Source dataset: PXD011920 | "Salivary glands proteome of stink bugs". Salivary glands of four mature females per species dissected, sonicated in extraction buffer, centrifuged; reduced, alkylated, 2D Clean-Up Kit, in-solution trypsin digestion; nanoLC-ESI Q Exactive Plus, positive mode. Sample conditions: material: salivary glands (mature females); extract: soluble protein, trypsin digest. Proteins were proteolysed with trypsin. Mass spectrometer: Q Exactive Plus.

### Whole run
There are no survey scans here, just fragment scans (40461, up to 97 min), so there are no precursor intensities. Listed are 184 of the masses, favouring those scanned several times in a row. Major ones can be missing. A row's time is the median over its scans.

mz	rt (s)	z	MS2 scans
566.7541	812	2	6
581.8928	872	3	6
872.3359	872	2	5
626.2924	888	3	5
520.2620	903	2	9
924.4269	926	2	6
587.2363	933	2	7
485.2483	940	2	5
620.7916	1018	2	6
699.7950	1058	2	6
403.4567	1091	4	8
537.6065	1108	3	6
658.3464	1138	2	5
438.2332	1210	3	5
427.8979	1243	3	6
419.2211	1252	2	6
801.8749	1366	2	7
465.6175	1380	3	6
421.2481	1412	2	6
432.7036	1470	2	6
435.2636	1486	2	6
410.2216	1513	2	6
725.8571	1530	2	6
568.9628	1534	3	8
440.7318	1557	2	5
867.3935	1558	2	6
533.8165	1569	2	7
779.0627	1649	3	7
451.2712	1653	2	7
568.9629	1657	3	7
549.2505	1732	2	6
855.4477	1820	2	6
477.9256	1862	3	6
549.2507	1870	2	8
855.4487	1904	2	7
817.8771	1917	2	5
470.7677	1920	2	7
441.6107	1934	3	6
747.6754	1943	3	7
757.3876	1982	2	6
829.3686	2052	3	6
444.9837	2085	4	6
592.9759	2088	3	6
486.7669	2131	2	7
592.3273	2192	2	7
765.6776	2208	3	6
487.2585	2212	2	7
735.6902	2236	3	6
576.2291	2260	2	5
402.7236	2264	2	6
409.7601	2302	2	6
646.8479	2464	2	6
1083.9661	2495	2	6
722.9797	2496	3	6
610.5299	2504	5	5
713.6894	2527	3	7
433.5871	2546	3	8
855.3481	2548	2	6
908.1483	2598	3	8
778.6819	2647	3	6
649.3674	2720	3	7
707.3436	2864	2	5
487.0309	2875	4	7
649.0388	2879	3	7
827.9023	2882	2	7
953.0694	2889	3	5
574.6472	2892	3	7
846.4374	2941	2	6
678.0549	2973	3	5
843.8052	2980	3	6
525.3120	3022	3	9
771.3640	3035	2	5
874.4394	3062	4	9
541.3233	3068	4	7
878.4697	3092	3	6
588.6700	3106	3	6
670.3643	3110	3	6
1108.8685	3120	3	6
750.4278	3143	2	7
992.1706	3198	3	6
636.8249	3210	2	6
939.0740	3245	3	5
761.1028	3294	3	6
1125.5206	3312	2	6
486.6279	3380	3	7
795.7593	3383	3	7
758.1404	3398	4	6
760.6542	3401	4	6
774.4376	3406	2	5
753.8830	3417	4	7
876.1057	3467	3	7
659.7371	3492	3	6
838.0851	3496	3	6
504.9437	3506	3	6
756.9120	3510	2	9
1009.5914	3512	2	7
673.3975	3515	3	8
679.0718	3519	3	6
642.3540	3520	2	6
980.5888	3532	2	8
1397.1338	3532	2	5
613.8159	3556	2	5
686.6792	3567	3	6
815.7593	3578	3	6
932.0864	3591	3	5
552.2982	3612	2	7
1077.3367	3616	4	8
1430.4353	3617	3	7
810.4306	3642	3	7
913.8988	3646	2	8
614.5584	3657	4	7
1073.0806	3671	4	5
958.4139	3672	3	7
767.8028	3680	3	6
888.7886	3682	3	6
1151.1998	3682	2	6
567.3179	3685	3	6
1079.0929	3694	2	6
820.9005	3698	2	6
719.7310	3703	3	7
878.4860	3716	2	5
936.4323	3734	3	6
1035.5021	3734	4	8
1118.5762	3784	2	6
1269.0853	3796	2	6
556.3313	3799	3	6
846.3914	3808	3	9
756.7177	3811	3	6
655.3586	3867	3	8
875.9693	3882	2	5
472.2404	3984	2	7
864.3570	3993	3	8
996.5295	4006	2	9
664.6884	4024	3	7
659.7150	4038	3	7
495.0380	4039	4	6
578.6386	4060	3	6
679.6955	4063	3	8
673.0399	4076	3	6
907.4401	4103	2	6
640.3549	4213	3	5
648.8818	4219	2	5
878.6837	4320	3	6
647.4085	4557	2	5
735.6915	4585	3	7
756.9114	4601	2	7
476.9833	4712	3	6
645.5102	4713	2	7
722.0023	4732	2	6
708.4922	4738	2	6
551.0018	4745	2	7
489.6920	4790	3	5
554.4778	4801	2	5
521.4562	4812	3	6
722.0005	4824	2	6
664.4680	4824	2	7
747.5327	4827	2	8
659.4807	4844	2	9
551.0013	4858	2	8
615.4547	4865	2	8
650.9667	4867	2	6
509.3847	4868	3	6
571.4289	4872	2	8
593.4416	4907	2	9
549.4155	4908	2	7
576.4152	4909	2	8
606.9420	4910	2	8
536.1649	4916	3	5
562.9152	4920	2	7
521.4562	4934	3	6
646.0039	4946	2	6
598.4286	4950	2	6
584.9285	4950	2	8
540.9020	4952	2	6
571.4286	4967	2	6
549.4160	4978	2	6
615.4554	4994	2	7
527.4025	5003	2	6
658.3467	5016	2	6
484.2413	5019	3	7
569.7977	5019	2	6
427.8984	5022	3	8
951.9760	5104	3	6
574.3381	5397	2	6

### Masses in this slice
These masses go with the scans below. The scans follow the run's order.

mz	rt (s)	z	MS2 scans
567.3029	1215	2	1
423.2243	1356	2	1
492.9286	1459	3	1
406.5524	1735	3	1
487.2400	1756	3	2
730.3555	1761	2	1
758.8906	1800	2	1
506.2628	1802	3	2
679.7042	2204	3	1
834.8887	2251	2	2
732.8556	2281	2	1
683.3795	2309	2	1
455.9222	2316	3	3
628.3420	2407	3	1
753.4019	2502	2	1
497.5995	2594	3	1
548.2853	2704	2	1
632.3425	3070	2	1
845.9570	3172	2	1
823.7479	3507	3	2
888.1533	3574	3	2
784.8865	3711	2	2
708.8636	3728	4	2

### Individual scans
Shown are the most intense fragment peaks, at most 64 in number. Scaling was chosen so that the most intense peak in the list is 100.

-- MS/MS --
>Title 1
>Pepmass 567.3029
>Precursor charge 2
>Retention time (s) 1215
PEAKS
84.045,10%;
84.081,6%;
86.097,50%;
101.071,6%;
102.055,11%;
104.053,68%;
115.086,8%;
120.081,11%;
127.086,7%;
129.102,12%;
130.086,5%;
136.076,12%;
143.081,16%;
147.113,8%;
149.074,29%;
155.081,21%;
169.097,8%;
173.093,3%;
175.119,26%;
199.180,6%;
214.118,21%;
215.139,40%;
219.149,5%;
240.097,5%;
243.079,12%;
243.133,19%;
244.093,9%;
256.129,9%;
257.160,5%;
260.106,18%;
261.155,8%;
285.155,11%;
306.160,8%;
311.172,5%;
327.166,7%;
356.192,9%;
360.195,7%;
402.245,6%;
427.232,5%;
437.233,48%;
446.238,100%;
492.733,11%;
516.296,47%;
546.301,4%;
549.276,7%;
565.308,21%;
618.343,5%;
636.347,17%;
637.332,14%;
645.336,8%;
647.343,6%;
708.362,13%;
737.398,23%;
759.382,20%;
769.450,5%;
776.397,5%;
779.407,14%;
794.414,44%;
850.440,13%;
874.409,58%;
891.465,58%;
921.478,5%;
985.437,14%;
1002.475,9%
Fragment assignments: 175.119 = y1 +R, 402.245 = y3 +QV, 565.308 = y4 +Y, 636.347 = y5 +A, 737.398 = y6 +T, 794.414 = y7 +G, 891.465 = y8 +P, 446.238 = y8^2+, 243.133 = b2 +LE, 257.160 = y2-NH3, 360.195 = y6-H2O^2+, 776.397 = y7-H2O, 437.233 = y8-H2O^2+, 215.139 = a2, 127.086 = int PG-CO, 155.081 = int PG, 173.093 = int TA, 256.129 = int PGT, 327.166 = int PGTA, 84.045 = imm E-H2O, 86.097 = imm L/I, 101.071 = imm Q, 102.055 = imm E, 136.076 = imm Y
Assignment: LEPGTAYQVR - 99%

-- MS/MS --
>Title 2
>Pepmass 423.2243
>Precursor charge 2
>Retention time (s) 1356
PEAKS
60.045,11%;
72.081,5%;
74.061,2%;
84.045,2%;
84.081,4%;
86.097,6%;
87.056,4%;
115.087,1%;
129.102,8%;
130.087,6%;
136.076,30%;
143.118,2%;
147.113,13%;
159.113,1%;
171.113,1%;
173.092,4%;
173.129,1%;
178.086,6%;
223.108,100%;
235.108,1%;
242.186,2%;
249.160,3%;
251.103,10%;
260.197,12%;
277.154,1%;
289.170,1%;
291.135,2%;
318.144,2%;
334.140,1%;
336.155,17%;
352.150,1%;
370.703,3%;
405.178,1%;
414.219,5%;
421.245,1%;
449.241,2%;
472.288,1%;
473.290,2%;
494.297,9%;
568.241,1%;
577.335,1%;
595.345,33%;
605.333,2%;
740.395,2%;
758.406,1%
Fragment assignments: 147.113 = y1 +K, 260.197 = y2 +L, 494.297 = y4 +AY, 595.345 = y5 +T, 758.406 = y6 +Y, 251.103 = b2 +SY, 352.150 = b3 +T, 129.102 = y1-H2O, 130.087 = y1-NH3, 242.186 = y2-H2O, 577.335 = y5-H2O, 289.170 = y5-H2O^2+, 740.395 = y6-H2O, 370.703 = y6-H2O^2+, 334.140 = b3-H2O, 405.178 = b4-H2O, 568.241 = b5-H2O, 60.045 = a1, 223.108 = a2, 414.219 = p-H2O^2+, 173.092 = int TA, 235.108 = int AY, 249.160 = int YL-CO, 277.154 = int YL, 318.144 = int YTA-H2O, 336.155 = int YTA, 449.241 = int TAYL, 74.061 = imm T, 84.081 = imm K-NH3, 86.097 = imm L/I, 136.076 = imm Y
Assignment: SYTAYLK - 98%

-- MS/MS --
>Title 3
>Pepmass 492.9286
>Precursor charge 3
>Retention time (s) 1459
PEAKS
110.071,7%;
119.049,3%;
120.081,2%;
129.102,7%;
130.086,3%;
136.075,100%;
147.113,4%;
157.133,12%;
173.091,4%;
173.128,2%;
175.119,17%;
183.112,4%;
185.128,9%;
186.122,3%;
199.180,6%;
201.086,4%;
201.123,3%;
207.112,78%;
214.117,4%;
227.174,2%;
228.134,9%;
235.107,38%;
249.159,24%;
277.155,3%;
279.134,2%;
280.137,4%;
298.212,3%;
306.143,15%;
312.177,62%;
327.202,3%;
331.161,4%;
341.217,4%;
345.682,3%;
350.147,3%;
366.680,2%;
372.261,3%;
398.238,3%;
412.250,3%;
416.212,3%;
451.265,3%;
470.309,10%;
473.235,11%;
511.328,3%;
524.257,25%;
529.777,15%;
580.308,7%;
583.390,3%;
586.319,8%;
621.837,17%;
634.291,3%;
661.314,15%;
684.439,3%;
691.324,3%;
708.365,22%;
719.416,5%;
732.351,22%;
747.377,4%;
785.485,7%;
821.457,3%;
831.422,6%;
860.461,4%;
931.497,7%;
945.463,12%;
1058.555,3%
Fragment assignments: 175.119 = y1 +R, 312.177 = y2 +H, 524.257 = y4 +PD, 661.314 = y5 +H, 331.161 = y5^2+, 732.351 = y6 +A, 366.680 = y6^2+, 831.422 = y7 +V, 416.212 = y7^2+, 945.463 = y8 +N, 473.235 = y8^2+, 1058.555 = y9 +I, 529.777 = y9^2+, 586.319 = y10^2+ +L, 621.837 = y11^2+ +A, 235.107 = b2 +AY, 306.143 = b3 +A, 207.112 = a2, 157.133 = int AL-CO, 185.128 = int AL, 186.122 = int NV-CO, 199.180 = int LI-CO, 214.117 = int NV, 227.174 = int LI, 228.134 = int IN, 298.212 = int ALI, 327.202 = int INV, 341.217 = int LIN, 350.147 = int HPD, 398.238 = int INVA, 110.071 = imm H, 136.075 = imm Y
Assignment: AYALINVAHPDHR - 99%

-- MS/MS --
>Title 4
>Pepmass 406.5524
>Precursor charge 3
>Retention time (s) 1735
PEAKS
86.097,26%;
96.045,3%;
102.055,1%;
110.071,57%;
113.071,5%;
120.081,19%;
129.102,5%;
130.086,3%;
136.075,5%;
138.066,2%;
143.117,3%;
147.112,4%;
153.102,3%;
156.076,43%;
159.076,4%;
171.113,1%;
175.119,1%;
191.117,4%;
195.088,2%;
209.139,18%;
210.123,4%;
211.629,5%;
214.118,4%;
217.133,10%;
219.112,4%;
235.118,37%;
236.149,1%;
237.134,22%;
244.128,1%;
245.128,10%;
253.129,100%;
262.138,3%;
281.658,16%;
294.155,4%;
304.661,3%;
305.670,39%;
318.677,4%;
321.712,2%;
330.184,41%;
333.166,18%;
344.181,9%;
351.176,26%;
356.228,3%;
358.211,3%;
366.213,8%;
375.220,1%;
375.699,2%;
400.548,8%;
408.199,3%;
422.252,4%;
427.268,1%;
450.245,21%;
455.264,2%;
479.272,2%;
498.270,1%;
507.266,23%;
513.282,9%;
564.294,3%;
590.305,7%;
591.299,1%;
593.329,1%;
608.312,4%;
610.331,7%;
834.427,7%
Fragment assignments: 156.076 = y1 +H, 253.129 = y2 +P, 366.213 = y3 +I, 513.282 = y4 +F, 610.331 = y5 +P, 305.670 = y5^2+, 237.134 = b2 +HV, 351.176 = b3 +N, 450.245 = b4 +V, 507.266 = b5 +G, 608.312 = b6 +T, 304.661 = b6^2+, 138.066 = y1-H2O, 235.118 = y2-H2O, 375.699 = y7-H2O^2+, 333.166 = b3-H2O, 245.128 = b5-H2O^2+, 590.305 = b6-H2O, 344.181 = b7-H2O^2+, 834.427 = b8-H2O, 209.139 = a2, 422.252 = a4, 479.272 = a5, 400.548 = p-H2O^3+, 159.076 = int GT, 214.118 = int VN, 358.211 = int PFI, 455.264 = int PFIP, 86.097 = imm L/I, 110.071 = imm H, 120.081 = imm F
Assignment: HVNVGTPFIPH - 99%

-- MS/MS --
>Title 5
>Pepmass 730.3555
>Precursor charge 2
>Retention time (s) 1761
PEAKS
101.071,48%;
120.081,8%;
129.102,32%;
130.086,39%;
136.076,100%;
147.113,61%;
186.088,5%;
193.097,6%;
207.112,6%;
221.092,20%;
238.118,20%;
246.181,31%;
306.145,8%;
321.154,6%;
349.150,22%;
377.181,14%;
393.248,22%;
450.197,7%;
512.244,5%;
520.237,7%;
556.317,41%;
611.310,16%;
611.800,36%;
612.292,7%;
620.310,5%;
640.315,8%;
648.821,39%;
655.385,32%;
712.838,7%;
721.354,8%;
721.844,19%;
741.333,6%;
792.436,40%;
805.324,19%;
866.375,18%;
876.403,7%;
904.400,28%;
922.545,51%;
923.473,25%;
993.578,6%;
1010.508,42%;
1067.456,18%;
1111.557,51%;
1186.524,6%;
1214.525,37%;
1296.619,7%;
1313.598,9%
Fragment assignments: 147.113 = y1 +K, 246.181 = y2 +V, 393.248 = y3 +F, 556.317 = y4 +Y, 655.385 = y5 +V, 792.436 = y6 +H, 923.473 = y7 +M, 1010.508 = y8 +S, 1111.557 = y9 +T, 620.310 = y10^2+ +Q, 648.821 = y11^2+ +G, 221.092 = b2 +YG, 349.150 = b3 +Q, 450.197 = b4 +T, 805.324 = b7 +SMH, 904.400 = b8 +V, 1067.456 = b9 +Y, 1214.525 = b10 +F, 1313.598 = b11 +V, 129.102 = y1-H2O, 130.086 = y1-NH3, 611.310 = y10-H2O^2+, 611.800 = y10-NH3^2+, 640.315 = y11-NH3^2+, 193.097 = a2, 321.154 = a3, 876.403 = a8, 1186.524 = a10, 721.354 = p-H2O^2+, 721.844 = p-NH3^2+, 186.088 = int GQ, 101.071 = imm Q, 120.081 = imm F, 136.076 = imm Y
Assignment: YGQTSMHVYFVK - 99%

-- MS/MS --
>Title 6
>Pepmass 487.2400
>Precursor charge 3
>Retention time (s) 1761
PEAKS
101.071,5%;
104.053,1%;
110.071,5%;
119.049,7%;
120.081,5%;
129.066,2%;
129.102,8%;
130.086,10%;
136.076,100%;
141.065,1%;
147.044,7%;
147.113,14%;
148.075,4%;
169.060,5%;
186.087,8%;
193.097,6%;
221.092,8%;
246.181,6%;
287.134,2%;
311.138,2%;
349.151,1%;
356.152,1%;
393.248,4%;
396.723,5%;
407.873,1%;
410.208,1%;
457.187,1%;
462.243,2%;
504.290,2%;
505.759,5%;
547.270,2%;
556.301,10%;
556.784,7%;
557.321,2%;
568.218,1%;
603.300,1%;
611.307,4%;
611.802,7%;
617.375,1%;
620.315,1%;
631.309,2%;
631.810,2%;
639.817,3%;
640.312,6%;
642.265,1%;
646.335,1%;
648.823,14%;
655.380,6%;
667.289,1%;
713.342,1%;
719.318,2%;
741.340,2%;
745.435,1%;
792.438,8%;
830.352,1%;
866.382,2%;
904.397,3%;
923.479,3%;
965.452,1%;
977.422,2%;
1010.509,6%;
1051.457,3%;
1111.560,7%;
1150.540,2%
Same neutral mass as scan 5, in a different charge state and at about the same time. The peaks in common include that scan's y3, y5, y6, y7, y8, y9, y10^2+ and y11^2+.
Fragment assignments: 147.113 = y1 +K, 246.181 = y2 +V, 393.248 = y3 +F, 655.380 = y5 +VY, 792.438 = y6 +H, 396.723 = y6^2+, 923.479 = y7 +M, 462.243 = y7^2+, 1010.509 = y8 +S, 505.759 = y8^2+, 1111.560 = y9 +T, 620.315 = y10^2+ +Q, 648.823 = y11^2+ +G, 221.092 = b2 +YG, 349.151 = b3 +Q, 904.397 = b8, 129.102 = y1-H2O, 130.086 = y1-NH3, 611.307 = y10-H2O^2+, 611.802 = y10-NH3^2+, 639.817 = y11-H2O^2+, 640.312 = y11-NH3^2+, 193.097 = a2, 186.087 = int GQ, 287.134 = int GQT, 311.138 = int YF, 410.208 = int VYF, 457.187 = int TSMH, 101.071 = imm Q, 104.053 = imm M, 110.071 = imm H, 120.081 = imm F, 136.076 = imm Y
Assignment: YGQTSMHVYFVK - 99%

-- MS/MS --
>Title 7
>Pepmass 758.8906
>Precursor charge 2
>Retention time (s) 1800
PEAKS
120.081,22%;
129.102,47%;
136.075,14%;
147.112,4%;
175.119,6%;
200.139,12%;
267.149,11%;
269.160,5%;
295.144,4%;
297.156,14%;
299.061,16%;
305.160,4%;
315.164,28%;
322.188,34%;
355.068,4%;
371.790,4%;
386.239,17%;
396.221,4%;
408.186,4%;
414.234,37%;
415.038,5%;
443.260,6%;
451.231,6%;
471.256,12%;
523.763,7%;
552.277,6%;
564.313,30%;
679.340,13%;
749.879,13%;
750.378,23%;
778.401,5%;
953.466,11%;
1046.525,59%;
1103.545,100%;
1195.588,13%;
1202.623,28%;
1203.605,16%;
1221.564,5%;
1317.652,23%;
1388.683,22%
Fragment assignments: 175.119 = y1 +R, 322.188 = y2 +F, 451.231 = y3 +E, 564.313 = y4 +L, 679.340 = y5 +D, 778.401 = y6 +V, 1046.525 = y9 +PGN, 523.763 = y9^2+, 1103.545 = y10 +G, 552.277 = y10^2+, 1202.623 = y11 +V, 1317.652 = y12 +D, 1388.683 = y13 +A, 200.139 = b2 +KA, 315.164 = b3 +D, 414.234 = b4 +V, 471.256 = b5 +G, 953.466 = b10, 1195.588 = b12 +LE, 305.160 = y2-NH3, 297.156 = b3-H2O, 396.221 = b4-H2O, 386.239 = a4, 443.260 = a5, 749.879 = p-H2O^2+, 750.378 = p-NH3^2+, 120.081 = imm F
Assignment: KADVGPGNVDLEFR - 99%

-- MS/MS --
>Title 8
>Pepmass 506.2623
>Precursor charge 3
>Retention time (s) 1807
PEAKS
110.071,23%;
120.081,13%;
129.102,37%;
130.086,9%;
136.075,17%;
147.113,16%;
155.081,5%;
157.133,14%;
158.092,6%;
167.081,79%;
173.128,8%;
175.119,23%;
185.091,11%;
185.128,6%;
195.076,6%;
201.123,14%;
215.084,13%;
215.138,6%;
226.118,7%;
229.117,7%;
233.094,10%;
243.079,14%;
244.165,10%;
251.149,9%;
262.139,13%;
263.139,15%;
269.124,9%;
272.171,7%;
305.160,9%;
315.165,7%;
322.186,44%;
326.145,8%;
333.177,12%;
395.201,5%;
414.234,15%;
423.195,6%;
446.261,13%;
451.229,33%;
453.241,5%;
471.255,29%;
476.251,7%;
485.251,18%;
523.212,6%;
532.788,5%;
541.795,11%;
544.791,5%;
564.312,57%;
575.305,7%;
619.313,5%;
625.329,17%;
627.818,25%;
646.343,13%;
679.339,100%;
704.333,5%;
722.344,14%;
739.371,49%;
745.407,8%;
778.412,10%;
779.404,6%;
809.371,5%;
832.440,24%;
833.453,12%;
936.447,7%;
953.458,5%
The same neutral mass as scan 7, at another charge and at about the same time. Shared peaks include scan 7's b5, b10, y1, y2, y3, y4, y5 and y6.
Fragment assignments: 175.119 = y1 +R, 322.186 = y2 +F, 451.229 = y3 +E, 226.118 = y3^2+, 564.312 = y4 +L, 679.339 = y5 +D, 778.412 = y6 +V, 315.165 = b3 +KAD, 414.234 = b4 +V, 471.255 = b5 +G, 625.329 = b7 +PG, 739.371 = b8 +N, 953.458 = b10 +VD, 158.092 = y1-NH3, 305.160 = y2-NH3, 453.241 = b5-H2O, 722.344 = b8-NH3, 936.447 = b10-NH3, 155.081 = int GP, 201.123 = int DL-CO, 229.117 = int DL, 269.124 = int PGN, 326.145 = int GPGN, 120.081 = imm F
Assignment: KADVGPGNVDLEFR - 99%

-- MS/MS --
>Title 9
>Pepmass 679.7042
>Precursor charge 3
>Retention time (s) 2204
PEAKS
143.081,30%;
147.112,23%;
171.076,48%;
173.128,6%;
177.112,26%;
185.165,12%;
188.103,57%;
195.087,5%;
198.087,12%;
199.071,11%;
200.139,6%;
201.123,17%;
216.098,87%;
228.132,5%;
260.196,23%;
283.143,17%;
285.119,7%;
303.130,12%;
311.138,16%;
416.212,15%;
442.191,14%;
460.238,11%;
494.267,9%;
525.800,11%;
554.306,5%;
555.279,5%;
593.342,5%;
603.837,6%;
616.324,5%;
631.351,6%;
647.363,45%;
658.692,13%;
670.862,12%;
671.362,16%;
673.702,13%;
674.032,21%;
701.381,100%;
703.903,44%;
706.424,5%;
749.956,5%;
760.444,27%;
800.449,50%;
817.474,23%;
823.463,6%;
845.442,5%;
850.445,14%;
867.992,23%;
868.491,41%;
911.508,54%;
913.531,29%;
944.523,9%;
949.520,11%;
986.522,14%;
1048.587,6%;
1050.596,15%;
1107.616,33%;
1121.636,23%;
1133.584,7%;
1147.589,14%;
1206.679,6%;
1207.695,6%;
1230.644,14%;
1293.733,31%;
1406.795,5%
Fragment assignments: 147.112 = y1 +K, 260.196 = y2 +I, 701.381 = y6, 800.449 = y7 +V, 913.531 = y8 +I, 1050.596 = y9 +H, 525.800 = y9^2+, 1107.616 = y10 +G, 554.306 = y10^2+, 1206.679 = y11 +V, 603.837 = y11^2+, 1293.733 = y12 +S, 647.363 = y12^2+, 1406.795 = y13 +I, 703.903 = y13^2+, 760.444 = y14^2+ +L, 817.474 = y15^2+ +N, 867.992 = y16^2+ +T, 911.508 = y17^2+ +S, 216.098 = b2 +NT, 303.130 = b3 +S, 198.087 = b2-H2O, 199.071 = b2-NH3, 285.119 = b3-H2O, 188.103 = a2, 673.702 = p-H2O^3+, 674.032 = p-NH3^3+, 173.128 = int IS-CO, 195.087 = int GH, 200.139 = int NL-CO, 201.123 = int IS, 228.132 = int NL, 416.212 = int STNL, 442.191 = int PNTE, 555.279 = int PNTEI, 868.491 = y16^2+ M+1
Assignment: NTSTNLISVGHIVPNTEIK - 99%

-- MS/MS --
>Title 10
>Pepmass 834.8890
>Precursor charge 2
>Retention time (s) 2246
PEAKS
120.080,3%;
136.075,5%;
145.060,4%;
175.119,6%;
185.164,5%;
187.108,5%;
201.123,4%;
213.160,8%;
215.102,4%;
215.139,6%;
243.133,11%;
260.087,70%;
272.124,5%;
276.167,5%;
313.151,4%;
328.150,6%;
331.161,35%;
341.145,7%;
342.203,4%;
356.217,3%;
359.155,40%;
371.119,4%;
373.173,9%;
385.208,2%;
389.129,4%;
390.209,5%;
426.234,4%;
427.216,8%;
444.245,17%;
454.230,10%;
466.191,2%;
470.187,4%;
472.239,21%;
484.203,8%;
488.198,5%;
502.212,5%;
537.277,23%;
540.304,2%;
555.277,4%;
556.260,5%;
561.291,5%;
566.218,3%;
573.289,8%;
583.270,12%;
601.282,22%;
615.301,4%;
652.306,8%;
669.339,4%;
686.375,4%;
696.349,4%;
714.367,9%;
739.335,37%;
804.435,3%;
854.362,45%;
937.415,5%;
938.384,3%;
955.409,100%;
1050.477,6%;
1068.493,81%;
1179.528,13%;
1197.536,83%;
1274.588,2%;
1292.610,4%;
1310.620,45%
Fragment assignments: 175.119 = y1 +R, 276.167 = y2 +T, 390.209 = y3 +N, 537.277 = y4 +F, 652.306 = y5 +D, 739.335 = y6 +S, 854.362 = y7 +D, 955.409 = y8 +T, 1068.493 = y9 +L, 1197.536 = y10 +E, 1310.620 = y11 +L, 145.060 = b2 +SG, 260.087 = b3 +D, 359.155 = b4 +V, 472.239 = b5 +L, 601.282 = b6 +E, 714.367 = b7 +L, 938.384 = y8-NH3, 1050.477 = y9-H2O, 1179.528 = y10-H2O, 1292.610 = y11-H2O, 341.145 = b4-H2O, 454.230 = b5-H2O, 583.270 = b6-H2O, 696.349 = b7-H2O, 331.161 = a4, 444.245 = a5, 573.289 = a6, 686.375 = a7, 185.164 = int VL-CO, 187.108 = int DV-CO, 213.160 = int VL, 215.102 = int DV, 215.139 = int LT, 243.133 = int LE, 272.124 = int GDV, 342.203 = int VLE, 356.217 = int LEL, 385.208 = int GDVL, 120.080 = imm F
Assignment: SGDVLELTDSDFNTR - 99%

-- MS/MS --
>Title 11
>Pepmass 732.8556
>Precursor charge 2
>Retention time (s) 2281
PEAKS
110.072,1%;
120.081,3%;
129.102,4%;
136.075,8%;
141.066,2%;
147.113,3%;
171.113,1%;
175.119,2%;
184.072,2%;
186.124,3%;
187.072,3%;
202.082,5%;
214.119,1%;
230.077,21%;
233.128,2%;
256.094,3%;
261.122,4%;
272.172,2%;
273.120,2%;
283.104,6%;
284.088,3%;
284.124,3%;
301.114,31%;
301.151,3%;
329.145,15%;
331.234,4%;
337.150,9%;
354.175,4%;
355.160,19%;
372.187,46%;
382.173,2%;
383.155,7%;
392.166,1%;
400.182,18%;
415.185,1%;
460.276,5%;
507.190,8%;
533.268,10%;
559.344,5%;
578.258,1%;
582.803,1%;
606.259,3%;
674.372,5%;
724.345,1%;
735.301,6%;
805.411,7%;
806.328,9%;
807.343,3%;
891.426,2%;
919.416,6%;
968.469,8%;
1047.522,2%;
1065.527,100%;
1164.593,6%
Fragment assignments: 147.113 = y1 +K, 331.234 = y3 +AL, 460.276 = y4 +E, 559.344 = y5 +V, 674.372 = y6 +D, 805.411 = y7 +M, 968.469 = y8 +Y, 1065.527 = y9 +P, 533.268 = y9^2+, 1164.593 = y10 +V, 582.803 = y10^2+, 187.072 = b2 +AN[Deamidated], 301.114 = b3 +N, 400.182 = b4 +V, 129.102 = y1-H2O, 1047.522 = y9-H2O, 283.104 = b3-H2O, 284.088 = b3-NH3, 382.173 = b4-H2O, 383.155 = b4-NH3, 273.120 = a3, 372.187 = a4, 724.345 = p-NH3^2+, 186.124 = int NV-CO, 202.082 = int N[Deamidated]N-CO, 214.119 = int NV, 230.077 = int N[Deamidated]N, 233.128 = int PY-CO, 261.122 = int PY, 329.145 = int N[Deamidated]NV, 392.166 = int PYM, 507.190 = int PYMD, 606.259 = int PYMDV, 735.301 = int PYMDVE, 136.075 = imm Y
Assignment: AN[Deamidated]NVPYMDVEALK - 98%

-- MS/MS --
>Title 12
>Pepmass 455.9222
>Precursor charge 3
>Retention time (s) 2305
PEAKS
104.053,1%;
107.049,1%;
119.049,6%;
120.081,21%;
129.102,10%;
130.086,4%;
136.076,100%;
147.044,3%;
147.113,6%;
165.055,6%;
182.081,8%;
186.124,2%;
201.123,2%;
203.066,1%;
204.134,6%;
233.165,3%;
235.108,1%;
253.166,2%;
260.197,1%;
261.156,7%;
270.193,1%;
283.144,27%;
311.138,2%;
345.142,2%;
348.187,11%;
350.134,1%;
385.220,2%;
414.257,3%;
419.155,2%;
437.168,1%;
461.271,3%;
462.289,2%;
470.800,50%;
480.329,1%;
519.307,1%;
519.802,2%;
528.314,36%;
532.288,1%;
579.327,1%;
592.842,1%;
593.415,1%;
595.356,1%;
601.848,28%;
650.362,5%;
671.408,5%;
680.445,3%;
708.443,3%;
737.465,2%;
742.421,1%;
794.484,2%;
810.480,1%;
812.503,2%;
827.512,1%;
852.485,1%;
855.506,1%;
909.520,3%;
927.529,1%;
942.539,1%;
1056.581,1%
Fragment assignments: 147.113 = y1 +K, 204.134 = y2 +G, 261.156 = y3 +G, 348.187 = y4 +S, 461.271 = y5 +I, 671.408 = y7 +PI, 827.512 = y8 +R, 414.257 = y8^2+, 470.800 = y9^2+ +I, 528.314 = y10^2+ +D, 601.848 = y11^2+ +F, 311.138 = b2 +YF, 129.102 = y1-H2O, 130.086 = y1-NH3, 186.124 = y2-H2O, 810.480 = y8-NH3, 462.289 = y9-NH3^2+, 519.307 = y10-H2O^2+, 519.802 = y10-NH3^2+, 592.842 = y11-H2O^2+, 283.144 = a2, 201.123 = int IS, 270.193 = int IR, 385.220 = int DIR, 480.329 = int IRPI, 532.288 = int FDIR, 120.081 = imm F, 136.076 = imm Y
Assignment: YFDIRPIISGGK - 99%

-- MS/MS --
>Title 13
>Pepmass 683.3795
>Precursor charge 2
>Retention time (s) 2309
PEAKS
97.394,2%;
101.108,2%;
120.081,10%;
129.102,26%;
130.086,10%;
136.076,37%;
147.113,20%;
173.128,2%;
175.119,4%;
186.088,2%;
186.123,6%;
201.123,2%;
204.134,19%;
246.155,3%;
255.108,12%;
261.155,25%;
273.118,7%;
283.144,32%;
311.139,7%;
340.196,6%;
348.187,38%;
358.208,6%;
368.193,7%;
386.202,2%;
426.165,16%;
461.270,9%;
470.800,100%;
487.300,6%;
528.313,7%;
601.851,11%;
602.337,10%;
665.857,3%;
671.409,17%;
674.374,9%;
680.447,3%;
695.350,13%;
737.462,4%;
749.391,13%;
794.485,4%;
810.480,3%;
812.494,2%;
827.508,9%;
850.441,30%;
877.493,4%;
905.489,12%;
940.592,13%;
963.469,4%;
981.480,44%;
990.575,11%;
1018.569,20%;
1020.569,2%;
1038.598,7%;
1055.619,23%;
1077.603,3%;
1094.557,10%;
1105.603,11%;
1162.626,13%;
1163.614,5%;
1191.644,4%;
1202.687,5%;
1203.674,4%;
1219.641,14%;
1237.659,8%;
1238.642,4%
Same neutral mass as scan 12, in a different charge state and at about the same time. The peaks in common include that scan's y3, y4, y5, y7, y8, y9^2+, y10^2+ and y11^2+.
Fragment assignments: 147.113 = y1 +K, 204.134 = y2 +G, 261.155 = y3 +G, 348.187 = y4 +S, 461.270 = y5 +I, 671.409 = y7 +PI, 827.508 = y8 +R, 940.592 = y9 +I, 470.800 = y9^2+, 1055.619 = y10 +D, 528.313 = y10^2+, 1202.687 = y11 +F, 601.851 = y11^2+, 311.139 = b2 +YF, 426.165 = b3 +D, 695.350 = b5 +IR, 905.489 = b7 +PI, 1018.569 = b8 +I, 1105.603 = b9 +S, 1162.626 = b10 +G, 1219.641 = b11 +G, 129.102 = y1-H2O, 130.086 = y1-NH3, 186.123 = y2-H2O, 810.480 = y8-NH3, 1038.598 = y10-NH3, 283.144 = a2, 877.493 = a7, 990.575 = a8, 1077.603 = a9, 1191.644 = a11, 674.374 = p-H2O^2+, 173.128 = int IS-CO, 201.123 = int IS, 101.108 = imm K, 120.081 = imm F, 136.076 = imm Y
Assignment: YFDIRPIISGGK - 99%
Looks chimeric with: AGGSIMTFDQLAR, 2+, precursor 683.84. Ions: 175.119 = y1, 186.088 = b3, 246.155 = y2, 273.118 = b4, 386.202 = b5, 487.300 = y4, 749.391 = y6, 850.441 = y7, 981.480 = y8, 1094.557 = y9

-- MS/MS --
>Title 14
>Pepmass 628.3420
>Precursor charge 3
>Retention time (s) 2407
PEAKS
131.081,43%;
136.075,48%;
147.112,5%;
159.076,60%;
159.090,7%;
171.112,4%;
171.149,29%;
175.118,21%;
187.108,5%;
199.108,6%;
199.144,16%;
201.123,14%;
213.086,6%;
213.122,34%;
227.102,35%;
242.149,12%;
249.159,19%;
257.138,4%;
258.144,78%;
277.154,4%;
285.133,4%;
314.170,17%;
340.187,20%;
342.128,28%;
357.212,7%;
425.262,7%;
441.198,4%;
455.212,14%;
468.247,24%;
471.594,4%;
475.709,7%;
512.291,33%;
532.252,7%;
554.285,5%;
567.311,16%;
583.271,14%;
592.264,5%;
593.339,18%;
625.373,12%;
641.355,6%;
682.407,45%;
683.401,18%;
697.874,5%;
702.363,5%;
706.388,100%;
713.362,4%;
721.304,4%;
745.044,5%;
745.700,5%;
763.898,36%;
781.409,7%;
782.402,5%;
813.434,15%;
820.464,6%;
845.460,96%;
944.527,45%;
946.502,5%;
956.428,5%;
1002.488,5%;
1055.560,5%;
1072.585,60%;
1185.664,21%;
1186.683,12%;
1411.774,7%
Fragment assignments: 175.118 = y1 +R, 425.262 = y3 +HL, 512.291 = y4 +S, 625.373 = y5 +I, 845.460 = y7 +YG, 944.527 = y8 +V, 1072.585 = y9 +Q, 1185.664 = y10 +L, 593.339 = y10^2+, 1411.774 = y12 +PE, 706.388 = y12^2+, 763.898 = y13^2+ +D, 813.434 = y14^2+ +V, 159.076 = b2 +SA, 258.144 = b3 +V, 357.212 = b4 +V, 1055.560 = y9-NH3, 697.874 = y12-NH3^2+, 131.081 = a2, 171.112 = int AV, 171.149 = int VV-CO, 199.108 = int PE-CO, 199.144 = int VV, 201.123 = int IS, 213.086 = int DP, 227.102 = int PE, 242.149 = int LQ, 314.170 = int VVD, 340.187 = int PEL, 342.128 = int DPE, 441.198 = int VDPE, 455.212 = int DPEL, 468.247 = int PELQ, 567.311 = int PELQV, 136.075 = imm Y
Assignment: SAVVDPELQVYGISHLR - 99%

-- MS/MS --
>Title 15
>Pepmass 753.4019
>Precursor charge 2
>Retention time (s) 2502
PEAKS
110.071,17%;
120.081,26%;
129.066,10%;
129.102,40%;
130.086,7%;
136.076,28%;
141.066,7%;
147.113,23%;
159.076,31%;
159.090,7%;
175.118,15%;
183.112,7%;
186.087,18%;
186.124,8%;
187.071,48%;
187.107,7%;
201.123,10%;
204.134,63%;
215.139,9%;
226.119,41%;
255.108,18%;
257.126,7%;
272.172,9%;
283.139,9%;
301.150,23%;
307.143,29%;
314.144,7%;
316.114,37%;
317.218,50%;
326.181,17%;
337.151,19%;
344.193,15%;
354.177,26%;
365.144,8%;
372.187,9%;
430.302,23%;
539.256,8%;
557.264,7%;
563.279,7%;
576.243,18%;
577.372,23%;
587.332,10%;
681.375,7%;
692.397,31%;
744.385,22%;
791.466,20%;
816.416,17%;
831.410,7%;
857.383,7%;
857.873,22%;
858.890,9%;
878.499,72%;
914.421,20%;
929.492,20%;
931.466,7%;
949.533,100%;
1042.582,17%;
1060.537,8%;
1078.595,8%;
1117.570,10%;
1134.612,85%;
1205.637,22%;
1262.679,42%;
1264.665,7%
Fragment assignments: 147.113 = y1 +K, 204.134 = y2 +G, 317.218 = y3 +L, 430.302 = y4 +L, 577.372 = y5 +F, 692.397 = y6 +D, 791.466 = y7 +V, 878.499 = y8 +S, 949.533 = y9 +A, 1134.612 = y11 +GQ, 1262.679 = y13 +GA, 681.375 = y14^2+ +V, 301.150 = b4, 372.187 = b5 +A, 557.264 = b7 +GQ, 129.102 = y1-H2O, 130.086 = y1-NH3, 186.124 = y2-H2O, 187.107 = y2-NH3, 226.119 = b3-H2O, 283.139 = b4-H2O, 354.177 = b5-H2O, 539.256 = b7-H2O, 344.193 = a5, 129.066 = int GA, 141.066 = int AS-H2O, 159.076 = int AS, 186.087 = int GQ, 257.126 = int AGQ, 314.144 = int GAGQ, 120.081 = imm F
Assignment: GSVGAGQASVDFLLGK - 99%

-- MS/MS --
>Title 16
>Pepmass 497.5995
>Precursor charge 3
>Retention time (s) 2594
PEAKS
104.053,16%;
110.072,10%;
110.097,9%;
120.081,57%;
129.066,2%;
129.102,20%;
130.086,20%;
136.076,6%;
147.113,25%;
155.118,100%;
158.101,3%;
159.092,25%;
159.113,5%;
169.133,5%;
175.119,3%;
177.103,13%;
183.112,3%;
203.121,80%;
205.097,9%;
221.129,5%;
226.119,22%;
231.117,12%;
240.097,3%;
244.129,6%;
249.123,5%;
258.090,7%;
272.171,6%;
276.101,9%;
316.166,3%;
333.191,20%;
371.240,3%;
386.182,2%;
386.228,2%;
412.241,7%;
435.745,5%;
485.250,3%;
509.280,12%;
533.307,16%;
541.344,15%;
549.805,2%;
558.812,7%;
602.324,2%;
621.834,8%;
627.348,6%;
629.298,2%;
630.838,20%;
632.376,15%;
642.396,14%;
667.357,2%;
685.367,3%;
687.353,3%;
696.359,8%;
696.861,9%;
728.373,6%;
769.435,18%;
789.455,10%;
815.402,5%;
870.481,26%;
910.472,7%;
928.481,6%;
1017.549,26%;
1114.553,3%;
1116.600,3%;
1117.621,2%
Fragment assignments: 147.113 = y1 +K, 333.191 = y2 +W, 533.307 = y4 +SL, 632.376 = y5 +V, 769.435 = y6 +H, 870.481 = y7 +T, 435.745 = y7^2+, 1017.549 = y8 +F, 509.280 = y8^2+, 558.812 = y9^2+ +V, 602.324 = y10^2+ +S, 630.838 = y11^2+ +G, 696.359 = y12^2+ +M, 231.117 = b2 +VM, 129.102 = y1-H2O, 130.086 = y1-NH3, 316.166 = y2-NH3, 549.805 = y9-H2O^2+, 621.834 = y11-H2O^2+, 687.353 = y12-H2O^2+, 203.121 = a2, 221.129 = int FT-CO, 226.119 = int GSV-H2O, 244.129 = int GSV, 249.123 = int FT, 258.090 = int MGS-H2O, 276.101 = int MGS, 386.182 = int FTH, 485.250 = int VFTH, 104.053 = imm M, 110.072 = imm H, 120.081 = imm F, 159.092 = imm W, 696.861 = y12^2+ M+1
Assignment: VMGSVFTHVSLWK - 99%

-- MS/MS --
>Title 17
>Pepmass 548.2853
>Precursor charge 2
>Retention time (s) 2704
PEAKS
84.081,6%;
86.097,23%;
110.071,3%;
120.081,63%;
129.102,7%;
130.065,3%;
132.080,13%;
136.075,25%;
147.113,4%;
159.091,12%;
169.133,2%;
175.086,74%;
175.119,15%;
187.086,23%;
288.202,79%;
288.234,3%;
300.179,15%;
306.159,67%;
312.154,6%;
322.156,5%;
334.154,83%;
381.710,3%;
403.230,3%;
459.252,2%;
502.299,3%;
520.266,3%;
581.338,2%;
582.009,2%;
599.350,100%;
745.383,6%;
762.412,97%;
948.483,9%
Fragment assignments: 175.119 = y1 +R, 288.202 = y2 +L, 403.230 = y3 +D, 502.299 = y4 +V, 599.350 = y5 +P, 300.179 = y5^2+, 762.412 = y6 +Y, 381.710 = y6^2+, 948.483 = y7 +W, 334.154 = b2 +FW, 581.338 = y5-H2O, 745.383 = y6-NH3, 306.159 = a2, 312.154 = int PVD, 86.097 = imm L/I, 120.081 = imm F, 136.075 = imm Y, 159.091 = imm W
Assignment: FWYPVDLR - 99%

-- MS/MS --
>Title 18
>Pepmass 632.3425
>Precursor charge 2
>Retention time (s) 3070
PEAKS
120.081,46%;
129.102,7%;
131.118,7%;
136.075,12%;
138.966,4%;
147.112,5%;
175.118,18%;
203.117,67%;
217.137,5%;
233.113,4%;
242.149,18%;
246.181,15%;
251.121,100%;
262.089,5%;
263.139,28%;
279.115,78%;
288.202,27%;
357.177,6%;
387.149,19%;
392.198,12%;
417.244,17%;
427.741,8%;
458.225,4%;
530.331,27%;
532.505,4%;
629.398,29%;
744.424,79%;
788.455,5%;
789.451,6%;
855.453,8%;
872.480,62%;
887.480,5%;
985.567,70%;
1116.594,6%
Fragment assignments: 175.118 = y1 +R, 288.202 = y2 +L, 417.244 = y3 +E, 530.331 = y4 +I, 629.398 = y5 +V, 744.424 = y6 +D, 872.480 = y7 +Q, 985.567 = y8 +L, 1116.594 = y9 +M, 279.115 = b2 +FM, 392.198 = b3 +L, 855.453 = y7-NH3, 427.741 = y7-H2O^2+, 251.121 = a2, 242.149 = int LQ, 357.177 = int LQD, 120.081 = imm F
Assignment: FMLQDVIELR - 99%

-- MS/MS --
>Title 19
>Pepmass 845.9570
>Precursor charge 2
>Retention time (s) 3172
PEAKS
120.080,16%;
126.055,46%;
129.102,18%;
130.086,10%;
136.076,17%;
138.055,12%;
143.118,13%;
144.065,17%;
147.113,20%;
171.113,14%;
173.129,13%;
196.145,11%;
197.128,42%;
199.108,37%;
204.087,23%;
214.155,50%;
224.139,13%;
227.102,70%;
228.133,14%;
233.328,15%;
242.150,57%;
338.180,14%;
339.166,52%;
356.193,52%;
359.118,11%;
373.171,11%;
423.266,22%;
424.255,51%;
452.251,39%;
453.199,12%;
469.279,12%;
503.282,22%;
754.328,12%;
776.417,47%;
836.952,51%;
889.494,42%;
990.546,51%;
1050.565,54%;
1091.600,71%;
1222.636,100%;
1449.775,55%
Fragment assignments: 147.113 = y1 +K, 503.282 = y4 +IQD, 776.417 = y7 +TTA, 889.494 = y8 +L, 990.546 = y9 +T, 1091.600 = y10 +T, 1222.636 = y11 +M, 242.150 = b2 +QL, 356.193 = b3 +N, 469.279 = b4 +I, 129.102 = y1-H2O, 130.086 = y1-NH3, 373.171 = y3-NH3, 224.139 = b2-H2O, 338.180 = b3-H2O, 339.166 = b3-NH3, 452.251 = b4-NH3, 214.155 = a2, 836.952 = p-H2O^2+, 228.133 = int LN
Assignment: QLNIMTTLTTAIQDK - 99%

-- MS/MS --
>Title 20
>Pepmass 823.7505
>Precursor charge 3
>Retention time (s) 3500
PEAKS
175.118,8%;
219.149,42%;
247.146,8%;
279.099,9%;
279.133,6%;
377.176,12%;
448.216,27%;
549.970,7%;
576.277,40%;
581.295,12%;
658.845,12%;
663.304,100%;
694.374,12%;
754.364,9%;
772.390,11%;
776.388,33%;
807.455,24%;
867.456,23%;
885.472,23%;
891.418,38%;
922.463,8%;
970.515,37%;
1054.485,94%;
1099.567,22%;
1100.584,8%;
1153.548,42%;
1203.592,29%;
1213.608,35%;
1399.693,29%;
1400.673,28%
Fragment assignments: 175.118 = y1 +R, 377.176 = y3 +SD, 448.216 = y4 +A, 576.277 = y6 +GA, 663.304 = y7 +S, 776.388 = y8 +I, 891.418 = y9 +D, 1054.485 = y10 +Y, 1153.548 = y11 +V, 772.390 = b8, 885.472 = b9 +I, 1203.592 = b12 +FGN, 754.364 = b8-H2O, 867.456 = b9-H2O, 279.099 = int YD
Assignment: VASTENGIIFGNIVYDISGAASDR - 99%

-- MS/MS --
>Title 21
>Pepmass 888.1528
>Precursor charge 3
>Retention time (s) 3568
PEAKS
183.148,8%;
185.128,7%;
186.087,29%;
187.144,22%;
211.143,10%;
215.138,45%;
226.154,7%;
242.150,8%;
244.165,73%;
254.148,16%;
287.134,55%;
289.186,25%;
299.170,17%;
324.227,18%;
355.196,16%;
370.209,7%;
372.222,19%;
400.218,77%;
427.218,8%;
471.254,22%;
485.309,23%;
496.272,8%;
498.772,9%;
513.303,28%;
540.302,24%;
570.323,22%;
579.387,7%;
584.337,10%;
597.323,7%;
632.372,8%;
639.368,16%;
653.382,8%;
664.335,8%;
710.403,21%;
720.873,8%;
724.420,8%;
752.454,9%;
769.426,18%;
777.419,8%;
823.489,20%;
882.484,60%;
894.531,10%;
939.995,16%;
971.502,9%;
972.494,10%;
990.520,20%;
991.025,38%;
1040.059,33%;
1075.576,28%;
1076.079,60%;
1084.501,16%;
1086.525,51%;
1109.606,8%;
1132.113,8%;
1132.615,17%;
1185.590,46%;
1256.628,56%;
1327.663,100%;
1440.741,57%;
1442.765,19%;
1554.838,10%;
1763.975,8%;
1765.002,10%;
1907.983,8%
Fragment assignments: 244.165 = y2 +PK, 372.222 = y3 +Q, 485.309 = y4 +L, 632.372 = y5 +F, 769.426 = y6 +H, 971.502 = y8 +SD, 1086.525 = y9 +D, 1185.590 = y10 +V, 1256.628 = y11 +A, 1327.663 = y12 +A, 664.335 = y12^2+, 1440.741 = y13 +I, 720.873 = y13^2+, 777.419 = y14^2+ +L, 1763.975 = y16 +PL, 882.484 = y16^2+, 939.995 = y17^2+ +D, 990.520 = y18^2+ +T, 1040.059 = y19^2+ +V, 1075.576 = y20^2+ +A, 1132.113 = y21^2+ +L, 215.138 = b2 +IT, 400.218 = b4 +GQ, 513.303 = b5 +L, 584.337 = b6 +A, 1109.606 = b11, 226.154 = y2-H2O, 355.196 = y3-NH3, 254.148 = b3-H2O, 496.272 = b5-NH3, 187.144 = a2, 183.148 = int PL-CO, 185.128 = int LA, 186.087 = int GQ, 211.143 = int PL, 242.150 = int QL, 287.134 = int TGQ, 299.170 = int GQL, 324.227 = int PLL, 370.209 = int GQLA, 427.218 = int TDPL, 579.387 = int PLLIAA, 991.025 = y18^2+ M+1, 1076.079 = y20^2+ M+1, 1132.615 = y21^2+ M+1
Assignment: ITGQLAVTDPLLIAAVDSDHFLQPK - 99%

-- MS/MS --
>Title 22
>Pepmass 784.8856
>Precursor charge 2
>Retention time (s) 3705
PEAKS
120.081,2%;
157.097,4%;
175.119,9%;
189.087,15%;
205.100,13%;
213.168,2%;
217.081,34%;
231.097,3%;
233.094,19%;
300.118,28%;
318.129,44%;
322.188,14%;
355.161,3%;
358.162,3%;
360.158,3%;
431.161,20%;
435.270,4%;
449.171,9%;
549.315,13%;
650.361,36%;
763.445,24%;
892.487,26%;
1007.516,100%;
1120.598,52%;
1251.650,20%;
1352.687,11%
Fragment assignments: 175.119 = y1 +R, 322.188 = y2 +F, 435.270 = y3 +I, 549.315 = y4 +N, 650.361 = y5 +T, 763.445 = y6 +L, 892.487 = y7 +E, 1007.516 = y8 +D, 1120.598 = y9 +I, 1251.650 = y10 +M, 1352.687 = y11 +T, 217.081 = b2 +SE, 318.129 = b3 +T, 449.171 = b4 +M, 300.118 = b3-H2O, 431.161 = b4-H2O, 189.087 = a2, 205.100 = int TM-CO, 231.097 = int ET, 233.094 = int TM, 358.162 = int IDE, 360.158 = int MID, 120.081 = imm F
Assignment: SETMIDELTNIFR - 99%

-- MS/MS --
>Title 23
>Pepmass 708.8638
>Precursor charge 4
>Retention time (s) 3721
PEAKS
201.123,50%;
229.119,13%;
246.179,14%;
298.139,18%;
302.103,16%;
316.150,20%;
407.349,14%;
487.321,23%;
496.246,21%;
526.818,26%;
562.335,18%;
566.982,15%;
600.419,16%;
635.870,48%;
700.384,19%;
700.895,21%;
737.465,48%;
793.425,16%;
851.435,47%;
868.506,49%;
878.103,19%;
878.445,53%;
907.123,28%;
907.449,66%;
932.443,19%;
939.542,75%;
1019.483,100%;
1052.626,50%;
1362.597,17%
Fragment assignments: none made
Assignment: not identified

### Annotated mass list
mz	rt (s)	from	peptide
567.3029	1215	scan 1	LEPGTAYQVR
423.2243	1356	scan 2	SYTAYLK
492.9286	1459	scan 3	AYALINVAHPDHR
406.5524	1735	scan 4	HVNVGTPFIPH
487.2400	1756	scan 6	YGQTSMHVYFVK
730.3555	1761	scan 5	YGQTSMHVYFVK
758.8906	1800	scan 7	KADVGPGNVDLEFR
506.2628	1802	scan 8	KADVGPGNVDLEFR
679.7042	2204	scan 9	NTSTNLISVGHIVPNTEIK
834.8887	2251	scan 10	SGDVLELTDSDFNTR
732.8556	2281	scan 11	AN[Deamidated]NVPYMDVEALK
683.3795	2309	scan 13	YFDIRPIISGGK
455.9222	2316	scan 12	YFDIRPIISGGK
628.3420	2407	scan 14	SAVVDPELQVYGISHLR
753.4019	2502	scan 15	GSVGAGQASVDFLLGK
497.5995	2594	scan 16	VMGSVFTHVSLWK
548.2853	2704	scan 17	FWYPVDLR
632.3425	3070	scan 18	FMLQDVIELR
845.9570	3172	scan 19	QLNIMTTLTTAIQDK
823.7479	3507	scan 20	VASTENGIIFGNIVYDISGAASDR
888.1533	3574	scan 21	ITGQLAVTDPLLIAAVDSDHFLQPK
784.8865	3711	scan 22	SETMIDELTNIFR
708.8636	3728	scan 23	unknown